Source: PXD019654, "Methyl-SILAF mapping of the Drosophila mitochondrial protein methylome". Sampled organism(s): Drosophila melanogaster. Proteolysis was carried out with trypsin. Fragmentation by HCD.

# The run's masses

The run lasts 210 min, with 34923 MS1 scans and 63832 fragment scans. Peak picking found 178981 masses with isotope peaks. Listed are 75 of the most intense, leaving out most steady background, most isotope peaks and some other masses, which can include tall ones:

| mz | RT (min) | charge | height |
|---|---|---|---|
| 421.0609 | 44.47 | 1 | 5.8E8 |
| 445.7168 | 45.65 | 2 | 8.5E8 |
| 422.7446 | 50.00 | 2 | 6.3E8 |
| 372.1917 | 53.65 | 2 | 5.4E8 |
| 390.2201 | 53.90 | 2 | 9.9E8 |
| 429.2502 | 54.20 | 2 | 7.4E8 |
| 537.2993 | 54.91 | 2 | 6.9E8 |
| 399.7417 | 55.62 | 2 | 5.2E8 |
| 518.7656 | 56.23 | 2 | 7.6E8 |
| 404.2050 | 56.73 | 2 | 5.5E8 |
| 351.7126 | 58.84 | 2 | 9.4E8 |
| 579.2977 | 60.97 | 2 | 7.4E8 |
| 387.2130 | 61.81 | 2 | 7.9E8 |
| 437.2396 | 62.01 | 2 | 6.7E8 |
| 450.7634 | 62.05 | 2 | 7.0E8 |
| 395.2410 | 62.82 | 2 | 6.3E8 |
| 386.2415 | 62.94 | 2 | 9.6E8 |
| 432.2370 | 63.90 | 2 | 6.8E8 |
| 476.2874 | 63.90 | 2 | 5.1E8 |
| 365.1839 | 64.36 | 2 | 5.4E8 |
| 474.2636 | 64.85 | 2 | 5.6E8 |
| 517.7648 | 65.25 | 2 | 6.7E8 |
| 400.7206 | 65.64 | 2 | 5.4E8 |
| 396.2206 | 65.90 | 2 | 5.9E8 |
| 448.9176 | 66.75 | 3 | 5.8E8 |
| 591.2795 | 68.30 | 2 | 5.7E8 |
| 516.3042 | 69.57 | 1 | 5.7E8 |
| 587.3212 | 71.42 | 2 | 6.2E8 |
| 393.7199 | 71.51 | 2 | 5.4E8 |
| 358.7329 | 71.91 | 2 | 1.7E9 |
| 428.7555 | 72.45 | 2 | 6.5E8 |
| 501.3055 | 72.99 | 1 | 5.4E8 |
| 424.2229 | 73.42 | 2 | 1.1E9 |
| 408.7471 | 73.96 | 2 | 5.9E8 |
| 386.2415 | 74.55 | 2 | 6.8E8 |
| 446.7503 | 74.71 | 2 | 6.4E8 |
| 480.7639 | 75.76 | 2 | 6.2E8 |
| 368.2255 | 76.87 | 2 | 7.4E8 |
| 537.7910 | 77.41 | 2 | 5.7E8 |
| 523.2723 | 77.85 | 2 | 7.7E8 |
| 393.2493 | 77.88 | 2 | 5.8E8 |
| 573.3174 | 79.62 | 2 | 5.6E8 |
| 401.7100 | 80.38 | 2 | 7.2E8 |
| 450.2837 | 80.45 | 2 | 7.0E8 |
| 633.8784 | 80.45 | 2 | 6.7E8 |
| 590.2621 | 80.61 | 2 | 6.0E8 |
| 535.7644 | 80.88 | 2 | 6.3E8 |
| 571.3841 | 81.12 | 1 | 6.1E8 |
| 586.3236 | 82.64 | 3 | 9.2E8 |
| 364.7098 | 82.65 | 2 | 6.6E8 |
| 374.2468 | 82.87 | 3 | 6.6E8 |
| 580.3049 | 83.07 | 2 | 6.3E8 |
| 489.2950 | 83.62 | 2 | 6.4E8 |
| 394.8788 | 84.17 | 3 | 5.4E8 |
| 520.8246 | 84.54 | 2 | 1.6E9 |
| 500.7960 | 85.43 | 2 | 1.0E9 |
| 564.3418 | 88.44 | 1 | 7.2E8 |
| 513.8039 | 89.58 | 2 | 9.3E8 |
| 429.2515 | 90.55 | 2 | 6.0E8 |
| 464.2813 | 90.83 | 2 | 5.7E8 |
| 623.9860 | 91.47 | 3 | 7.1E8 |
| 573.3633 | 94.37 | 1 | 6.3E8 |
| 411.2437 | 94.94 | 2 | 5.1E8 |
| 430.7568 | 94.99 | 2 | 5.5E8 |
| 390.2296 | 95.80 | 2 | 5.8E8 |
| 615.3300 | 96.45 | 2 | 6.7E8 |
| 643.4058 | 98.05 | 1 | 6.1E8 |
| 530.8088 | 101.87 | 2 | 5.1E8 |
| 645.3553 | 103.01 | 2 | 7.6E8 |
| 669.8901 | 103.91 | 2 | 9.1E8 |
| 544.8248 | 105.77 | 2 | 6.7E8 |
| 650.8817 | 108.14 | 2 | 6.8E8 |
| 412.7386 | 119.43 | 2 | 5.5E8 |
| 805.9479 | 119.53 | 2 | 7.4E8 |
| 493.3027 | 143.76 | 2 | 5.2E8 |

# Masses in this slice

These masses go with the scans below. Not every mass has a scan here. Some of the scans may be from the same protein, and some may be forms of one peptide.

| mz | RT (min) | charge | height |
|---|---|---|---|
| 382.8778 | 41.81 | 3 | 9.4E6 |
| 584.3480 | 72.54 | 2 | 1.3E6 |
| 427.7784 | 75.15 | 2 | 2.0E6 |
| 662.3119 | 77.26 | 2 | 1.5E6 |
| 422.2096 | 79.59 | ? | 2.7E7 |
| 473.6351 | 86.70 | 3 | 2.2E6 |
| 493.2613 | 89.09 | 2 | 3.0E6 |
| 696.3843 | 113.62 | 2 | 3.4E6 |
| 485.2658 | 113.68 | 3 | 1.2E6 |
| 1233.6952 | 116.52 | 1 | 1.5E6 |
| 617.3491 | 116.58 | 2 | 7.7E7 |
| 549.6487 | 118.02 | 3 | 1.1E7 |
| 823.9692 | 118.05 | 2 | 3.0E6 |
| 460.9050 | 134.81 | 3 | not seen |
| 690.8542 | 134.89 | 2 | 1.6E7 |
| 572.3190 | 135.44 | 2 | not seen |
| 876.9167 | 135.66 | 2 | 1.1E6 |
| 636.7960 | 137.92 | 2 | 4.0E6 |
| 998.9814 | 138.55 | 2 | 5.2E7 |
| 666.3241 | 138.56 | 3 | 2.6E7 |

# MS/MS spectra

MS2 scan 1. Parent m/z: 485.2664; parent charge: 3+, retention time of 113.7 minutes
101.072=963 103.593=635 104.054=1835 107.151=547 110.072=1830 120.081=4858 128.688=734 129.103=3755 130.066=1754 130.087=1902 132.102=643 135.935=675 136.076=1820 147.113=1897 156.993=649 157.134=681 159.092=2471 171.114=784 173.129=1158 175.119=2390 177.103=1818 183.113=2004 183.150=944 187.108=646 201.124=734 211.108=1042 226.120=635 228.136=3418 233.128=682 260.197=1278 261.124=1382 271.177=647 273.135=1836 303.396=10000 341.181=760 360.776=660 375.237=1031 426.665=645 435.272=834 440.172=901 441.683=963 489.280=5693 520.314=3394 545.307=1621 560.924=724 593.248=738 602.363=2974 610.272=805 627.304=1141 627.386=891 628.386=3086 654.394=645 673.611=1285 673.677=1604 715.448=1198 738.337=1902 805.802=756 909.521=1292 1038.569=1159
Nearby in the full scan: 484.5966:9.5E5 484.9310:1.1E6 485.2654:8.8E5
Possible identities:
- MGHNLGQLLNSIR at M+1: very high, 99%
Source protein: RE71283p (CG13390-RA, Q8SXX3)
Ion assignments: 101.072 = Q immonium | 104.054 = M immonium | 110.072 = H immonium | 175.119 = y(1) | 271.177 = y(2)-NH3 | 375.237 = y(3) | 440.172 = b(4) | 489.280 = y(4) | 593.248 = b(6)-NH3 | 602.363 = y(5) | 610.272 = b(6) | 715.448 = y(6) | 738.337 = b(7)

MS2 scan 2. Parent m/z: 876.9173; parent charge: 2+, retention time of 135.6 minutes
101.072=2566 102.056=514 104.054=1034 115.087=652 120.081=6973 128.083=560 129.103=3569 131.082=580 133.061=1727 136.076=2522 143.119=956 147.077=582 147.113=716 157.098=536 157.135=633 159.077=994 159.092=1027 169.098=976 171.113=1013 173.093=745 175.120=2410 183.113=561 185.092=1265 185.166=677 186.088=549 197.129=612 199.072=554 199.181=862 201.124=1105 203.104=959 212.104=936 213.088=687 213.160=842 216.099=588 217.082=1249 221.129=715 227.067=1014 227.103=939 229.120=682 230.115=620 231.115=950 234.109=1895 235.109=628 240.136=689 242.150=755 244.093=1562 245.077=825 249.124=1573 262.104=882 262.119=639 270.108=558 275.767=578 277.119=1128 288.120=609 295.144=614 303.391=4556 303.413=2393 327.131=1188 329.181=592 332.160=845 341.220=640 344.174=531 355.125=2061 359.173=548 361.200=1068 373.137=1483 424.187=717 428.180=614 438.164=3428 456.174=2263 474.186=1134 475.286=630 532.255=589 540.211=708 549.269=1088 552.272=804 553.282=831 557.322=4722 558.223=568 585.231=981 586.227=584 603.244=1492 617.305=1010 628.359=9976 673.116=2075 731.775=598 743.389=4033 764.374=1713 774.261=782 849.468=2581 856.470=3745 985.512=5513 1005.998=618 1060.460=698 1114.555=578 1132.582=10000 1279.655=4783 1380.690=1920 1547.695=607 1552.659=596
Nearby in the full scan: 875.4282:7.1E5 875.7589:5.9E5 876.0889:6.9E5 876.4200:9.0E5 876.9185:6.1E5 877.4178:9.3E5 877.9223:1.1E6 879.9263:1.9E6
Possible identities:
- EDQTFFELDAPVWR: very high, 99%
Source protein: Pyruvate dehydrogenase E1 component subunit beta, mitochondrial (Pdhb, Q7K5K3)
Ion assignments: 101.072 = Q immonium | 102.056 = a(1) | 120.081 = F immonium | 159.092 = W immonium | 169.098 = int AP | 175.120 = y(1) | 197.129 = int PV | 201.124 = int LD-CO | 212.104 = int QT-H2O | 216.099 = int DQ-CO | 217.082 = a(2) | 221.129 = int TF-CO | 227.067 = b(2)-H2O | 229.120 = int LD | 230.115 = int QT | 231.115 = int TF-H2O | 244.093 = int DQ | 245.077 = b(2) | 249.124 = int TF | 277.119 = int FE | 295.144 = int FF | 344.174 = y(2)-NH3 | 355.125 = b(3)-H2O | 361.200 = y(2) | 373.137 = b(3) | 424.187 = int FFE | 456.174 = b(4)-H2O | 474.186 = b(4) | 557.322 = y(4) | 603.244 = b(5)-H2O | 628.359 = y(5) | 743.389 = y(6) | 856.470 = y(7) | 985.512 = y(8) | 1132.582 = y(9) | 1279.655 = y(10) | 1380.690 = y(11)

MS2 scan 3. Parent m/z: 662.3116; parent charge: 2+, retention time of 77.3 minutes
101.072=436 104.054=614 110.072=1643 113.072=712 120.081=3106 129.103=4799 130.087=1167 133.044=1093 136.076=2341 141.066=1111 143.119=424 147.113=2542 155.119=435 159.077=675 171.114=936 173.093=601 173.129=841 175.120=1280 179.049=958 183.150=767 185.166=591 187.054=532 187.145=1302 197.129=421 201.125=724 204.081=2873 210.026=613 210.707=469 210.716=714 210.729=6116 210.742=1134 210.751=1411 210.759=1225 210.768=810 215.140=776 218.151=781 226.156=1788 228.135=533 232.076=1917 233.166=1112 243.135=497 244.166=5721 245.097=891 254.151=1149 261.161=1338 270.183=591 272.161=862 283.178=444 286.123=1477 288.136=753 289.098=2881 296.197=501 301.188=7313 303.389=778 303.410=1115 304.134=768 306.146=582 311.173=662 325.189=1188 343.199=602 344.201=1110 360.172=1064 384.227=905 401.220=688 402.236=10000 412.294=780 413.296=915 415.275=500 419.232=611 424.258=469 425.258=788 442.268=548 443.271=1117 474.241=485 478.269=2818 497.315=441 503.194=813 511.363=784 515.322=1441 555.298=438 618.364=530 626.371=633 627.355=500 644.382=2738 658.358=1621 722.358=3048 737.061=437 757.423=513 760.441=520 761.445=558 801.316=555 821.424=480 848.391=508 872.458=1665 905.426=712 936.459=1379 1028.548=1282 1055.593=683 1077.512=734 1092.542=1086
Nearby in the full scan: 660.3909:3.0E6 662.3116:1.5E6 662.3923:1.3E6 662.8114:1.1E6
Possible identities:
- C(cam)AGVDVPM(ox)PYAK: very high, 99%
Source protein: Pyruvate dehydrogenase E1 component subunit beta, mitochondrial (Pdhb, Q7K5K3)
Ion assignments: 104.054 = M immonium | 129.103 = y(1)-H2O | 130.087 = y(1)-NH3 | 133.044 = a(1) | 136.076 = Y immonium | 147.113 = y(1) | 201.125 = y(2)-NH3 | 204.081 = a(2) | 218.151 = y(2) | 228.135 = int AGV | 232.076 = b(2) | 289.098 = b(3) | 478.269 = y(4) | 503.194 = b(5) | 658.358 = y(6)-CH4SO | 722.358 = y(6) | 757.423 = y(7)-CH4SO | 821.424 = y(7) | 872.458 = y(8)-CH4SO | 936.459 = y(8) | 1028.548 = y(10)-CH4SO | 1092.542 = y(10)

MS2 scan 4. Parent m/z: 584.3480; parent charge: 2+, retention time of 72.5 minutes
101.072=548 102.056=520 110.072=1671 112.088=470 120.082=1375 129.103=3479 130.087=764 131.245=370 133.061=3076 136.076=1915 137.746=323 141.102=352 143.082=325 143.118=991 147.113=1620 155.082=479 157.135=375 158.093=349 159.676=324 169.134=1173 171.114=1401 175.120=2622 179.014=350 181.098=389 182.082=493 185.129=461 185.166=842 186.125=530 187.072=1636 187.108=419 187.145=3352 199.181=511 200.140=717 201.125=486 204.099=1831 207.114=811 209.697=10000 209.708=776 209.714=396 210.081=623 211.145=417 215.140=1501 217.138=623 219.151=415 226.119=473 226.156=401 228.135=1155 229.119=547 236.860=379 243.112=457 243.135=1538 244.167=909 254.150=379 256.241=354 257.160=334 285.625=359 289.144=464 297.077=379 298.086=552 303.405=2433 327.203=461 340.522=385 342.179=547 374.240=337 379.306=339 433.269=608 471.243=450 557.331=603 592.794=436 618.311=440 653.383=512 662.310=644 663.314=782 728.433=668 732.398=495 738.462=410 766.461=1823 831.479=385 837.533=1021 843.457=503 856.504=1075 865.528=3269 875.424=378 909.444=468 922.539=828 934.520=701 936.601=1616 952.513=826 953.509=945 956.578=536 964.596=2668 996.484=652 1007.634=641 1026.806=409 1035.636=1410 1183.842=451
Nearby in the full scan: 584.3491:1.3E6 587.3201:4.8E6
Possible identities:
- LASRPQLVVAN: very high, 99%
Source protein: RE71283p (CG13390-RA, Q8SXX3)
Ion assignments: 101.072 = Q immonium | 112.088 = R-NH3 immonium | 133.061 = y(1) | 157.135 = a(2) | 185.129 = b(2) | 187.072 = y(2)-NH3 | 204.099 = y(2) | 244.167 = a(3) | 254.150 = b(3)-H2O | 433.269 = b(8)++ | 738.462 = a(7) | 766.461 = b(7) | 837.533 = a(8) | 865.528 = b(8) | 936.601 = a(9) | 964.596 = b(9) | 1007.634 = a(10) | 1035.636 = b(10)

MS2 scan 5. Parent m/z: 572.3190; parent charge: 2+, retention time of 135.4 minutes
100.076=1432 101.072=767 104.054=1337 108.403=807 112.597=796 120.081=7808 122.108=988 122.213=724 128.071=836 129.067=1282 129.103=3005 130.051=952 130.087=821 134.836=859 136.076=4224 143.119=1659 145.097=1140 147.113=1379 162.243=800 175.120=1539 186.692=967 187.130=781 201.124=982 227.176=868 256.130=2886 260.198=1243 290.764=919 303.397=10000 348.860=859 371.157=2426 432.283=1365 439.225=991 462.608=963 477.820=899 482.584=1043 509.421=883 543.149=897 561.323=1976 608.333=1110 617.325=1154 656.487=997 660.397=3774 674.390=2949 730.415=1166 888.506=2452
Possible identities:
- (fo)-VQDLVEATLK: high, 90%
Source protein: Pyruvate dehydrogenase E1 component subunit beta, mitochondrial (Pdhb, Q7K5K3)
Ion assignments: 100.076 = a(1) | 101.072 = Q immonium | 128.071 = b(1) | 129.103 = y(1)-H2O | 130.087 = y(1)-NH3 | 147.113 = y(1) | 256.130 = b(2) | 260.198 = y(2) | 371.157 = b(3) | 432.283 = y(4) | 561.323 = y(5) | 660.397 = y(6) | 888.506 = y(8)

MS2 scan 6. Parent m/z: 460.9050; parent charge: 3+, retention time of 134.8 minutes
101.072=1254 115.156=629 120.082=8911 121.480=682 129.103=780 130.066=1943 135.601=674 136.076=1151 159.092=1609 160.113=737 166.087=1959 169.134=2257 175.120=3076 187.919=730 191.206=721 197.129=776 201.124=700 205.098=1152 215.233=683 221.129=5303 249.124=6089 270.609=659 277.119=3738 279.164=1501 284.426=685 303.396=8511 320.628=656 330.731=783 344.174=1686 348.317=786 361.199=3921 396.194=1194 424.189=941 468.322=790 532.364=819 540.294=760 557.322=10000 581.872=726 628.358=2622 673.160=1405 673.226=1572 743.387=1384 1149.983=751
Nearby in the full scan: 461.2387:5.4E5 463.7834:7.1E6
Against scan 2, this peptide measures about 372.13 Da lighter. Recurring here: that scan's y(1), y(2), y(4), y(5) and y(6).
Possible identities:
- TFFELDAPVWR: very high, 99%
Source protein: Pyruvate dehydrogenase E1 component subunit beta, mitochondrial (Pdhb, Q7K5K3)
Ion assignments: 120.082 = F immonium | 159.092 = W immonium | 169.134 = int PV-CO | 175.120 = y(1) | 197.129 = int PV | 221.129 = a(2) | 249.124 = b(2) | 277.119 = int FE | 279.164 = y(4)++ | 344.174 = y(2)-NH3 | 361.199 = y(2) | 396.194 = b(3) | 424.189 = int FFE | 540.294 = y(4)-NH3 | 557.322 = y(4) | 628.358 = y(5) | 743.387 = y(6)

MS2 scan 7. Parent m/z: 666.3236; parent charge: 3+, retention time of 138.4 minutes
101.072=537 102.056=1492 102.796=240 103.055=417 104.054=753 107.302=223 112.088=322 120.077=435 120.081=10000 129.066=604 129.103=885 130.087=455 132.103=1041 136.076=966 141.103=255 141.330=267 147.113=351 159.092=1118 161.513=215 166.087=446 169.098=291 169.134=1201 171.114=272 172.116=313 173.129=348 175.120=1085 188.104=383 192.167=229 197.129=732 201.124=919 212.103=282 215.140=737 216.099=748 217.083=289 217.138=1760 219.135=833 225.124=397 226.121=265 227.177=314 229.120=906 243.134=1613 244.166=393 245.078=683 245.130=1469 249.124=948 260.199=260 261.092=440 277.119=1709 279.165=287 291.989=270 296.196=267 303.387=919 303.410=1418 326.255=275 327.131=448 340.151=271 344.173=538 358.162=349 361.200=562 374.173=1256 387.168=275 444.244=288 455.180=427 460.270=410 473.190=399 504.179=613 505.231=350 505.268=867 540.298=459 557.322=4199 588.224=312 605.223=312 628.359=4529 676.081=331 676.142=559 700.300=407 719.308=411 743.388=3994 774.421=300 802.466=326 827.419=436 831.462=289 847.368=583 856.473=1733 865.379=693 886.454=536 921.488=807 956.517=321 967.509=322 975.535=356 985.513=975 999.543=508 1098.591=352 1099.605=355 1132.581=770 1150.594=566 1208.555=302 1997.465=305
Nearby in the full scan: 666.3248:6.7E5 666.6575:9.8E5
Compared with scan 2, this peptide measures about 244.13 Da heavier. The peaks in common include scan 2's y(1), y(2), y(4), y(5), y(6), y(7), y(8) and y(9).
Possible identities:
- IMEDQTFFELDAPVWR: very high, 99%
Source protein: Pyruvate dehydrogenase E1 component subunit beta, mitochondrial (Pdhb, Q7K5K3)
Ion assignments: 101.072 = Q immonium | 102.056 = E immonium | 104.054 = M immonium | 112.088 = R-NH3 immonium | 120.081 = F immonium | 141.103 = int AP-CO | 159.092 = W immonium | 169.098 = int AP | 169.134 = int PV-CO | 175.120 = y(1) | 197.129 = int PV | 201.124 = int LD-CO | 215.140 = int EL-CO | 217.083 = int ED-CO | 217.138 = a(2) | 225.124 = int EL-H2O | 229.120 = int LD | 243.134 = int EL | 245.078 = int ED | 245.130 = b(2) | 249.124 = int TF | 261.092 = int ME | 277.119 = int FE | 279.165 = y(4)++ | 340.151 = int ELD-H2O | 344.173 = y(2)-NH3 | 358.162 = int ELD | 361.200 = y(2) | 374.173 = b(3) | 460.270 = y(3) | 504.179 = int MEDQ | 505.231 = int FELD | 540.298 = y(4)-NH3 | 557.322 = y(4) | 628.359 = y(5) | 700.300 = b(6)-H2O | 743.388 = y(6) | 847.368 = b(7)-H2O | 856.473 = y(7) | 865.379 = b(7) | 967.509 = y(8)-H2O | 985.513 = y(8) | 1132.581 = y(9)

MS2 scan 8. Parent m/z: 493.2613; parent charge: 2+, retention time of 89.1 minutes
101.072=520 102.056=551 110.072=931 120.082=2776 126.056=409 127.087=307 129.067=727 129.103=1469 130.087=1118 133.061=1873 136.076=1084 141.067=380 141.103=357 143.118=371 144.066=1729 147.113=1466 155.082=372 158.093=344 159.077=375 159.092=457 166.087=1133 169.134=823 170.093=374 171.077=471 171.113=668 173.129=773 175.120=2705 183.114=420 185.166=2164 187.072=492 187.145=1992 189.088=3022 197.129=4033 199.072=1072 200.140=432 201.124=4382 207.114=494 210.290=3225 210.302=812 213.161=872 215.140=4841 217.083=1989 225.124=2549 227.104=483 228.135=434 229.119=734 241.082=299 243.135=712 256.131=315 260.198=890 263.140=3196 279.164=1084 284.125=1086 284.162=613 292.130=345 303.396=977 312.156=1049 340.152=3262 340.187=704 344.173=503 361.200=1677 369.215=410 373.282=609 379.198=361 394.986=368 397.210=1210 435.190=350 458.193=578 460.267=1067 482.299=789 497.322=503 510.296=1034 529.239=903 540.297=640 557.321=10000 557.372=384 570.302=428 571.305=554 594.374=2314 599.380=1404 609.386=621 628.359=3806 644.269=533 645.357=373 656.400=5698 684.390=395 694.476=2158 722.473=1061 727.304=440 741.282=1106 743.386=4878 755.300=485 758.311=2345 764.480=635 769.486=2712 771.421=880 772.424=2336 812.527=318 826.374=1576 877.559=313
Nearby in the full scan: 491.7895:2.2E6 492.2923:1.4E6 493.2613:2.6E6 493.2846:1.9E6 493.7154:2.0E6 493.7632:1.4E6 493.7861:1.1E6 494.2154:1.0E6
Compared with scan 6, this peptide measures about 395.19 Da lighter. The peaks in common include scan 6's y(1), y(2), y(4), y(4)++, y(5) and y(6).
Possible identities:
- ELDAPVWR: very high, 99%
Source protein: Pyruvate dehydrogenase E1 component subunit beta, mitochondrial (Pdhb, Q7K5K3)
Ion assignments: 102.056 = a(1) | 158.093 = y(1)-NH3 | 159.092 = W immonium | 175.120 = y(1) | 215.140 = a(2) | 225.124 = b(2)-H2O | 243.135 = b(2) | 279.164 = y(4)++ | 284.125 = int DAP | 340.152 = b(3)-H2O | 344.173 = y(2)-NH3 | 361.200 = y(2) | 397.210 = int LDAP | 460.267 = y(3) | 540.297 = y(4)-NH3 | 557.321 = y(4) | 628.359 = y(5) | 743.386 = y(6)

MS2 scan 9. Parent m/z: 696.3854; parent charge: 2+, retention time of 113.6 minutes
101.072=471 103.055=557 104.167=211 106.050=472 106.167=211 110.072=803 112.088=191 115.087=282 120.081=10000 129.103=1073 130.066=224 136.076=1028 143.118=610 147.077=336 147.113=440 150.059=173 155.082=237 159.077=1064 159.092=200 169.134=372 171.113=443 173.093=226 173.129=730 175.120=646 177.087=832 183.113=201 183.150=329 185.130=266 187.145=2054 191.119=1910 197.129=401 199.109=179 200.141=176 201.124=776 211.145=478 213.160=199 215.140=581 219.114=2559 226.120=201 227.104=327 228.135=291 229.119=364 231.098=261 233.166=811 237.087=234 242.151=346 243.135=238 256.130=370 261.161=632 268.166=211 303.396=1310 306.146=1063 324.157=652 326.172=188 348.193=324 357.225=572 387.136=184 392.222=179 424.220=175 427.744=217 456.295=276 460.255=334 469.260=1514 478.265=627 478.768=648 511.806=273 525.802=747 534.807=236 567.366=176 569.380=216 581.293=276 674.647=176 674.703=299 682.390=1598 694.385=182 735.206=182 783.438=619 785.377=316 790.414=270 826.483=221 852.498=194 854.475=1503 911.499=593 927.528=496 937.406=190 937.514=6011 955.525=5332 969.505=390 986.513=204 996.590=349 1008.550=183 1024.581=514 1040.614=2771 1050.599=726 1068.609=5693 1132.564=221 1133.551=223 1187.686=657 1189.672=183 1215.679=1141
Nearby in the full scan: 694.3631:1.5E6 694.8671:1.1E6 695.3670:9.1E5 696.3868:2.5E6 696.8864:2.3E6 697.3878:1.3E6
Possible identities:
- SIRPLDTATIFAS: very high, 99%
Source protein: Pyruvate dehydrogenase E1 component subunit beta, mitochondrial (Pdhb, Q7K5K3)
Ion assignments: 106.050 = y(1) | 112.088 = R-NH3 immonium | 120.081 = F immonium | 155.082 = int TA-H2O | 159.077 = y(2)-H2O | 173.093 = int TA | 173.129 = a(2) | 177.087 = y(2) | 183.113 = b(2)-H2O | 183.150 = int PL-CO | 187.145 = int TI-CO | 191.119 = int FA-CO | 197.129 = int TI-H2O | 201.124 = b(2) | 211.145 = int PL | 215.140 = int TI | 219.114 = int FA | 229.119 = int LD | 233.166 = int IF-CO | 261.161 = int IF | 306.146 = y(3)-H2O | 324.157 = y(3) | 326.172 = int PLD | 357.225 = b(3) | 392.222 = b(7)++ | 427.744 = b(8)++ | 469.260 = b(9)-H2O++ | 478.265 = b(9)++ | 478.768 = b(9)++ M+1 | 525.802 = b(10)-H2O++ | 534.807 = b(10)++ | 567.366 = b(5) | 682.390 = b(6) | 783.438 = b(7) | 826.483 = a(8) | 854.475 = b(8) | 927.528 = a(9) | 937.514 = b(9)-H2O | 955.525 = b(9) | 1040.614 = a(10) | 1050.599 = b(10)-H2O | 1068.609 = b(10) | 1187.686 = a(11) | 1215.679 = b(11)

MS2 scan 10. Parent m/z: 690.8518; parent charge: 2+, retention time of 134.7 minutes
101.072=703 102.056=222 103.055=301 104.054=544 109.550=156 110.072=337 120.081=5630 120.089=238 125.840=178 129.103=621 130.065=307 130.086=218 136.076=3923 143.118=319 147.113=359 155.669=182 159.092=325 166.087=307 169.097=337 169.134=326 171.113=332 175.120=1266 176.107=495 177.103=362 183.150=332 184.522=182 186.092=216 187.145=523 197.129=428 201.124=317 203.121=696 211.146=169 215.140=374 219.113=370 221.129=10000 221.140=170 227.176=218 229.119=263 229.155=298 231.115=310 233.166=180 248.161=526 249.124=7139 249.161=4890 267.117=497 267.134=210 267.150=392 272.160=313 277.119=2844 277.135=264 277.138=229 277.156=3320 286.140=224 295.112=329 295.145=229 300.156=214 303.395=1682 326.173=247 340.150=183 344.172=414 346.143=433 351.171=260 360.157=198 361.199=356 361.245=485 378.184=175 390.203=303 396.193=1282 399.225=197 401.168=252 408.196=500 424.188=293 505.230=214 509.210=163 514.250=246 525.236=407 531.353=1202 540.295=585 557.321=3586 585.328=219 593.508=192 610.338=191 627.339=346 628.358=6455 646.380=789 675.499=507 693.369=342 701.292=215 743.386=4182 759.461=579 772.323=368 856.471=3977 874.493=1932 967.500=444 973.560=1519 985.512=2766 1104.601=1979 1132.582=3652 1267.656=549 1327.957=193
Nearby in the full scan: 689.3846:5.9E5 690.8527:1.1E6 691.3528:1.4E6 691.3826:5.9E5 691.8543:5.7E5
The same neutral mass as scan 6, in a different charge state and at about the same time. Shared peaks include scan 6's b(2), b(3), y(1), y(2), y(4), y(5) and y(6).
Possible identities:
- TFFELDAPVWR: very high, 99%
Source protein: Pyruvate dehydrogenase E1 component subunit beta, mitochondrial (Pdhb, Q7K5K3)
Ion assignments: 102.056 = E immonium | 120.081 = F immonium | 159.092 = W immonium | 169.097 = int AP | 169.134 = int PV-CO | 175.120 = y(1) | 197.129 = int PV | 201.124 = int LD-CO | 221.129 = a(2) | 229.119 = int LD | 231.115 = b(2)-H2O | 249.124 = b(2) | 267.150 = int FF-CO | 277.119 = int FE | 295.145 = int FF | 300.156 = int LDA | 344.172 = y(2)-NH3 | 361.199 = y(2) | 378.184 = b(3)-H2O | 390.203 = int FEL | 396.193 = b(3) | 424.188 = int FFE | 505.230 = int FELD | 525.236 = b(4) | 540.295 = y(4)-NH3 | 557.321 = y(4) | 628.358 = y(5) | 743.386 = y(6) | 856.471 = y(7) | 967.500 = y(8)-H2O | 985.512 = y(8) | 1132.582 = y(9)

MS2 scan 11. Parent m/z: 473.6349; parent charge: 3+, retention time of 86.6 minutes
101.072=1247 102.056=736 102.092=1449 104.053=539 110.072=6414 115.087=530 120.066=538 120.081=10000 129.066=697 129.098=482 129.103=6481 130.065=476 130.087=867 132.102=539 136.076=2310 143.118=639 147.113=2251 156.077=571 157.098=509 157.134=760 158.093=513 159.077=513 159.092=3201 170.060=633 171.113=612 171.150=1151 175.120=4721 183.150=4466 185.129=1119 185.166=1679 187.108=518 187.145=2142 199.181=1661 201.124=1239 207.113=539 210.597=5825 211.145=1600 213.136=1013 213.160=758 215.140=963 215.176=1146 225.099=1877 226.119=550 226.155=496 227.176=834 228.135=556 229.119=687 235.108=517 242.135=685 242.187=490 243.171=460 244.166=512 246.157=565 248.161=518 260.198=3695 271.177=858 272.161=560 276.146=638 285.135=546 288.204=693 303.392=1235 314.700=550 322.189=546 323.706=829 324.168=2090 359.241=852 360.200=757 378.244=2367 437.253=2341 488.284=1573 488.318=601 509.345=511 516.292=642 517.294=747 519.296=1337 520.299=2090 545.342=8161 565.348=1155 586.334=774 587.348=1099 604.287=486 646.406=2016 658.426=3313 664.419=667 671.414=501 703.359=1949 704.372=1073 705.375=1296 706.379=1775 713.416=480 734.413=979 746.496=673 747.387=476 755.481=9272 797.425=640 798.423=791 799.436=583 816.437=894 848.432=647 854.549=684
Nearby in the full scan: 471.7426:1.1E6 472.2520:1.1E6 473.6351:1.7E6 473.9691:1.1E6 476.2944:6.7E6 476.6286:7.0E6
Possible identities:
- HSVIKVPIGTVIR: very high, 99%
Source protein: RE71283p (CG13390-RA, Q8SXX3)
Ion assignments: 110.072 = H immonium | 158.093 = y(1)-NH3 | 175.120 = y(1) | 225.099 = b(2) | 271.177 = y(2)-NH3 | 272.161 = int IGT | 288.204 = y(2) | 323.706 = b(6)-H2O++ | 324.168 = b(3) | 378.244 = y(7)++ | 437.253 = b(4) | 488.318 = y(4) | 545.342 = y(5) | 565.348 = b(5) | 646.406 = b(6)-H2O | 658.426 = y(6) | 664.419 = b(6) | 755.481 = y(7) | 854.549 = y(8)

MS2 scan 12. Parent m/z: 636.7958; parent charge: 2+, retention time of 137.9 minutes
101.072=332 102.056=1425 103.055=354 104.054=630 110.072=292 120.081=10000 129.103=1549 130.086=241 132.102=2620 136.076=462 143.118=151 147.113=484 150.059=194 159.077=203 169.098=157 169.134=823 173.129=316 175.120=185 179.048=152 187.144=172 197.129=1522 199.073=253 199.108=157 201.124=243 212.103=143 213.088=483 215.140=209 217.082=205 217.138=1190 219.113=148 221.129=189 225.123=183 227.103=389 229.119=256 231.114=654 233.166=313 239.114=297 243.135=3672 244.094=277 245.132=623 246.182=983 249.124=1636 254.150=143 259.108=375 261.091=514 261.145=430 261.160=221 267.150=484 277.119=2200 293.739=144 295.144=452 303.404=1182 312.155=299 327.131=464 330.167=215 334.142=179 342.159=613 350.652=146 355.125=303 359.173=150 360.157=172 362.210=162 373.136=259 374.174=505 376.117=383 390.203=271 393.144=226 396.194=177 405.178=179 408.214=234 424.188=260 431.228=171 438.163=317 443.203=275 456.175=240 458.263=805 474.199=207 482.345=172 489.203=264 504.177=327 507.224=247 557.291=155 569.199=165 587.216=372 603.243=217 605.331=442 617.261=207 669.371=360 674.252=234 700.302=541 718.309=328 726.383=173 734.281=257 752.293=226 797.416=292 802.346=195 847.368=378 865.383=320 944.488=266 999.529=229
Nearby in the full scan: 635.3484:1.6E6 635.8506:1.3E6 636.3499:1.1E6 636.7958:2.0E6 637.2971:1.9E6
Relative to scan 7, this peptide measures about 724.37 Da lighter. The peaks in common include scan 7's b(2), b(3) and b(7). Moved by the same mass: scan 7's y(7) to 132.102 (y(1) here), y(8) to 261.145 (y(2) here), y(9) to 408.214 (y(3) here).
Possible identities:
- IMEDQTFFEL: very high, 99%
Source protein: Pyruvate dehydrogenase E1 component subunit beta, mitochondrial (Pdhb, Q7K5K3)
Ion assignments: 101.072 = Q immonium | 102.056 = E immonium | 104.054 = M immonium | 120.081 = F immonium | 132.102 = y(1) | 217.138 = a(2) | 221.129 = int TF-CO | 231.114 = int TF-H2O | 243.135 = y(2)-H2O | 244.094 = int DQ | 245.132 = b(2) | 249.124 = int TF | 259.108 = int FE-H2O | 261.091 = int ME | 261.145 = y(2) | 267.150 = int FF-CO | 277.119 = int FE | 295.144 = int FF | 355.125 = int EDQ-H2O | 373.136 = int EDQ | 374.174 = b(3) | 376.117 = int MED | 390.203 = y(3)-H2O | 396.194 = int TFF | 408.214 = y(3) | 424.188 = int FFE | 489.203 = b(4) | 504.177 = int MEDQ | 617.261 = b(5) | 700.302 = b(6)-H2O | 718.309 = b(6) | 847.368 = b(7)-H2O | 865.383 = b(7)

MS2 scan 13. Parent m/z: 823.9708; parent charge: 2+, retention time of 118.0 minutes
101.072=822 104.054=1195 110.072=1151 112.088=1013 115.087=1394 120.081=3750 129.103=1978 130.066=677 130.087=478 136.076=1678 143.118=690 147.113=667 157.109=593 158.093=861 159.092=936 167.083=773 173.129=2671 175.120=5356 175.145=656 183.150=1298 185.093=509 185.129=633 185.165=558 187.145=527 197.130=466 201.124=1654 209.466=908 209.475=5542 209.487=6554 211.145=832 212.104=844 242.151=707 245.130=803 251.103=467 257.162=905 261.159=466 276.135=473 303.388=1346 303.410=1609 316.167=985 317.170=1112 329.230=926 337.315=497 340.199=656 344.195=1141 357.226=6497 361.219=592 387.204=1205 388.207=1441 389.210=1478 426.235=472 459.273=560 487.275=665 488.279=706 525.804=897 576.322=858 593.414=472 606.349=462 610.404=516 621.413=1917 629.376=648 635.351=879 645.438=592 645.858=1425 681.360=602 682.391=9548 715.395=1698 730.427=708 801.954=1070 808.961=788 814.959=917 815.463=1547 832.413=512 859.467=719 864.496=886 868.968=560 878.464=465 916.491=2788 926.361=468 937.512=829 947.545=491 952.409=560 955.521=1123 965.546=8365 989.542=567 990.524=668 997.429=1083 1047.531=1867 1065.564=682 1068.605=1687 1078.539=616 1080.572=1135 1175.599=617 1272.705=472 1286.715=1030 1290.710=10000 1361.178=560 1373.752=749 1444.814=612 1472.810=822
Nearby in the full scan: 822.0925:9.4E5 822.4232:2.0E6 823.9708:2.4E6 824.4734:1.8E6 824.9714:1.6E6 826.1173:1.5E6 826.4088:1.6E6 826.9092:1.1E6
Relative to scan 9, the neutral mass is about 255.17 Da heavier. The peaks in common include that scan's b(2), b(3), b(6), b(9) and b(10). Moved by the same mass: scan 9's y(1) to 361.219 (y(3) here).
Possible identities:
- SIRPLDTATIFASVR: very high, 99%
Source protein: Pyruvate dehydrogenase E1 component subunit beta, mitochondrial (Pdhb, Q7K5K3)
Ion assignments: 112.088 = R-NH3 immonium | 120.081 = F immonium | 157.109 = y(1)-H2O | 158.093 = y(1)-NH3 | 173.129 = a(2) | 175.120 = y(1) | 183.150 = int PL-CO | 201.124 = b(2) | 211.145 = int PL | 257.162 = y(2)-NH3 | 261.159 = int IF | 329.230 = a(3) | 340.199 = b(3)-NH3 | 344.195 = y(3)-NH3 | 357.226 = b(3) | 361.219 = y(3) | 525.804 = b(10)-H2O++ | 635.351 = b(12)-NH3++ | 645.858 = y(12)++ | 682.391 = b(6) | 715.395 = y(13)-NH3++ | 814.959 = parent-H2O++ | 815.463 = parent-H2O++ M+1 | 864.496 = y(8) | 937.512 = b(9)-H2O | 955.521 = b(9) | 965.546 = y(9) | 1068.605 = b(10) | 1080.572 = y(10) | 1272.705 = y(12)-H2O | 1286.715 = b(12) | 1290.710 = y(12) | 1373.752 = b(13) | 1444.814 = a(14) | 1472.810 = b(14)

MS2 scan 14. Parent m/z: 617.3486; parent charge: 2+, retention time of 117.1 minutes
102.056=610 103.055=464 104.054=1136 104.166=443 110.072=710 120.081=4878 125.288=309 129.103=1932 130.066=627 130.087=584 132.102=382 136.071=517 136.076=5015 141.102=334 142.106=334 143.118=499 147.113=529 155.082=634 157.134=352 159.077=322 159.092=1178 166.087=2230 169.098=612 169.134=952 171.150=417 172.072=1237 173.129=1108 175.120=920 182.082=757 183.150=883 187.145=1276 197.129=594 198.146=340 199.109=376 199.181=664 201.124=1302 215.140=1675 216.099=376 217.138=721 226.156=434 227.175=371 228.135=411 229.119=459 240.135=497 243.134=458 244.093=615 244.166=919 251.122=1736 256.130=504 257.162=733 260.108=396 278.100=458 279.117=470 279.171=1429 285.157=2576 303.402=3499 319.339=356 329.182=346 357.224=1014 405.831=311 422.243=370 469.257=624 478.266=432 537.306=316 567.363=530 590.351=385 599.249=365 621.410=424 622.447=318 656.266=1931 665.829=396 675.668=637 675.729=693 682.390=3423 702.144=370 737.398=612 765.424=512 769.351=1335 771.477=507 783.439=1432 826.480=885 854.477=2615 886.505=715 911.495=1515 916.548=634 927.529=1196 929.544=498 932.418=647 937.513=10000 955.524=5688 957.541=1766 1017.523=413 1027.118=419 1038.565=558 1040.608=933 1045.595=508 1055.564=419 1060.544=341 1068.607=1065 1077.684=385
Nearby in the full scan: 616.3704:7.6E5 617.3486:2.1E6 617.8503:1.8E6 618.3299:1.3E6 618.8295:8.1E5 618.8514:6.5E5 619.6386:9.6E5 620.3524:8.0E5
Against scan 9, the neutral mass is about 158.07 Da lighter. The peaks in common include scan 9's b(3), b(5), b(6), b(7), b(8), b(9), b(9)++ and b(10). Moved by the same mass: scan 9's y(3) to 166.087 (y(1) here).
Possible identities:
- SIRPLDTATIF: very high, 99%
Source protein: Pyruvate dehydrogenase E1 component subunit beta, mitochondrial (Pdhb, Q7K5K3)
Ion assignments: 120.081 = F immonium | 166.087 = y(1) | 173.129 = a(2) | 201.124 = b(2) | 279.171 = y(2) | 357.224 = b(3) | 469.257 = b(9)-H2O++ | 478.266 = b(9)++ | 567.363 = b(5) | 682.390 = b(6) | 765.424 = b(7)-H2O | 783.439 = b(7) | 826.480 = a(8) | 854.477 = b(8) | 927.529 = a(9) | 937.513 = b(9)-H2O | 955.524 = b(9) | 1040.608 = a(10) | 1068.607 = b(10)

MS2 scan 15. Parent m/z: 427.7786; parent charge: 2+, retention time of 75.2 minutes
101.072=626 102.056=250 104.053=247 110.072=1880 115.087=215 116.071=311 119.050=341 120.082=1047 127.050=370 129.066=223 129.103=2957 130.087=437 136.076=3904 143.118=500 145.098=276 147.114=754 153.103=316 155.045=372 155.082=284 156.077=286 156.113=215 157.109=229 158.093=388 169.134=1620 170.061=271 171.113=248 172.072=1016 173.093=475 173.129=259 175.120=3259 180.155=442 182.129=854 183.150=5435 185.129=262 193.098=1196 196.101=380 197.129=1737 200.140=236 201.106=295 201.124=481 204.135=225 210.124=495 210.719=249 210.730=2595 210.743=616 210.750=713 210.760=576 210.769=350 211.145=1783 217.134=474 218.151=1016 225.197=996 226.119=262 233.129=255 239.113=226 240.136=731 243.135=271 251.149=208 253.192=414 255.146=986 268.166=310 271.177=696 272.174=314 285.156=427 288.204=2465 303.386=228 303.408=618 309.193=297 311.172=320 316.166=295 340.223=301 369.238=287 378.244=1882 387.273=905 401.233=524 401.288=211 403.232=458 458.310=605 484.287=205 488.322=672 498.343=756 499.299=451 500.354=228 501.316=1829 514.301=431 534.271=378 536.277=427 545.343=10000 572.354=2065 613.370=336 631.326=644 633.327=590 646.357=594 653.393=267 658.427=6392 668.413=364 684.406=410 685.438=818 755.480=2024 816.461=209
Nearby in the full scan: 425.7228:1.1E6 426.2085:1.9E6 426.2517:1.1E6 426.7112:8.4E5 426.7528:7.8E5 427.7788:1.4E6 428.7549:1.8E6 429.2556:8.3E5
Relative to scan 11, this peptide measures about 564.34 Da lighter. Shared peaks include that scan's y(1), y(2), y(4), y(5), y(6), y(7) and y(7)++.
Possible identities:
- VPIGTVIR: very high, 99%
Source protein: RE71283p (CG13390-RA, Q8SXX3)
Ion assignments: 157.109 = y(1)-H2O | 158.093 = y(1)-NH3 | 169.134 = a(2) | 175.120 = y(1) | 197.129 = b(2) | 268.166 = int PIG | 271.177 = y(2)-NH3 | 288.204 = y(2) | 369.238 = y(7)-H2O++ | 378.244 = y(7)++ | 387.273 = y(3) | 488.322 = y(4) | 545.343 = y(5) | 658.427 = y(6) | 755.480 = y(7)

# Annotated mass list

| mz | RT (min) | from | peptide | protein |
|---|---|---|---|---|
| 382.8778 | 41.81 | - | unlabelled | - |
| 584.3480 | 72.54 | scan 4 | LASRPQLVVAN | RE71283p (Q8SXX3) |
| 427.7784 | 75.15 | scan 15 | VPIGTVIR | RE71283p (Q8SXX3) |
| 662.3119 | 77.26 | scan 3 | C(cam)AGVDVPM(ox)PYAK | Pdhb |
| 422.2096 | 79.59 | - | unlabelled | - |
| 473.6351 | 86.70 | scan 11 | HSVIKVPIGTVIR | RE71283p (Q8SXX3) |
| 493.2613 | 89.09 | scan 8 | ELDAPVWR | Pdhb |
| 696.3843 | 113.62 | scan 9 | SIRPLDTATIFAS | Pdhb |
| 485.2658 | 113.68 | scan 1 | MGHNLGQLLNSIR at M+1 | RE71283p (Q8SXX3) |
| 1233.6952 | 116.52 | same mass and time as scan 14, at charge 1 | SIRPLDTATIF | Pdhb |
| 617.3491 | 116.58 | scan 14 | SIRPLDTATIF | Pdhb |
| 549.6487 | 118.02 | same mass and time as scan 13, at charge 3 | SIRPLDTATIFASVR | Pdhb |
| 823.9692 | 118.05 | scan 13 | SIRPLDTATIFASVR | Pdhb |
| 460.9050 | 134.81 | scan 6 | TFFELDAPVWR | Pdhb |
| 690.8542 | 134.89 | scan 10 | TFFELDAPVWR | Pdhb |
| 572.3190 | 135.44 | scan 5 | (fo)-VQDLVEATLK | Pdhb |
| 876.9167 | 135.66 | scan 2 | EDQTFFELDAPVWR | Pdhb |
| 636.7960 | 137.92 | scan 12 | IMEDQTFFEL | Pdhb |
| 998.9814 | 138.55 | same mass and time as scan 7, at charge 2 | IMEDQTFFELDAPVWR | Pdhb |
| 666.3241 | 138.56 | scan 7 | IMEDQTFFELDAPVWR | Pdhb |

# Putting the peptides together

- Scans 1, 4, 11 and 15: 4 peptides of RE71283p (CG13390-RA, Q8SXX3). These scans cover residues 133-145, 317-327 and 356-368 of its 382 residues.
- Scans 2, 3, 5, 6, 7, 8, 9, 10, 12, 13 and 14: 10 peptides of Pyruvate dehydrogenase E1 component subunit beta, mitochondrial (Pdhb, Q7K5K3). These scans cover residues 266-280, 305-332 and 342-351 of its 365 residues.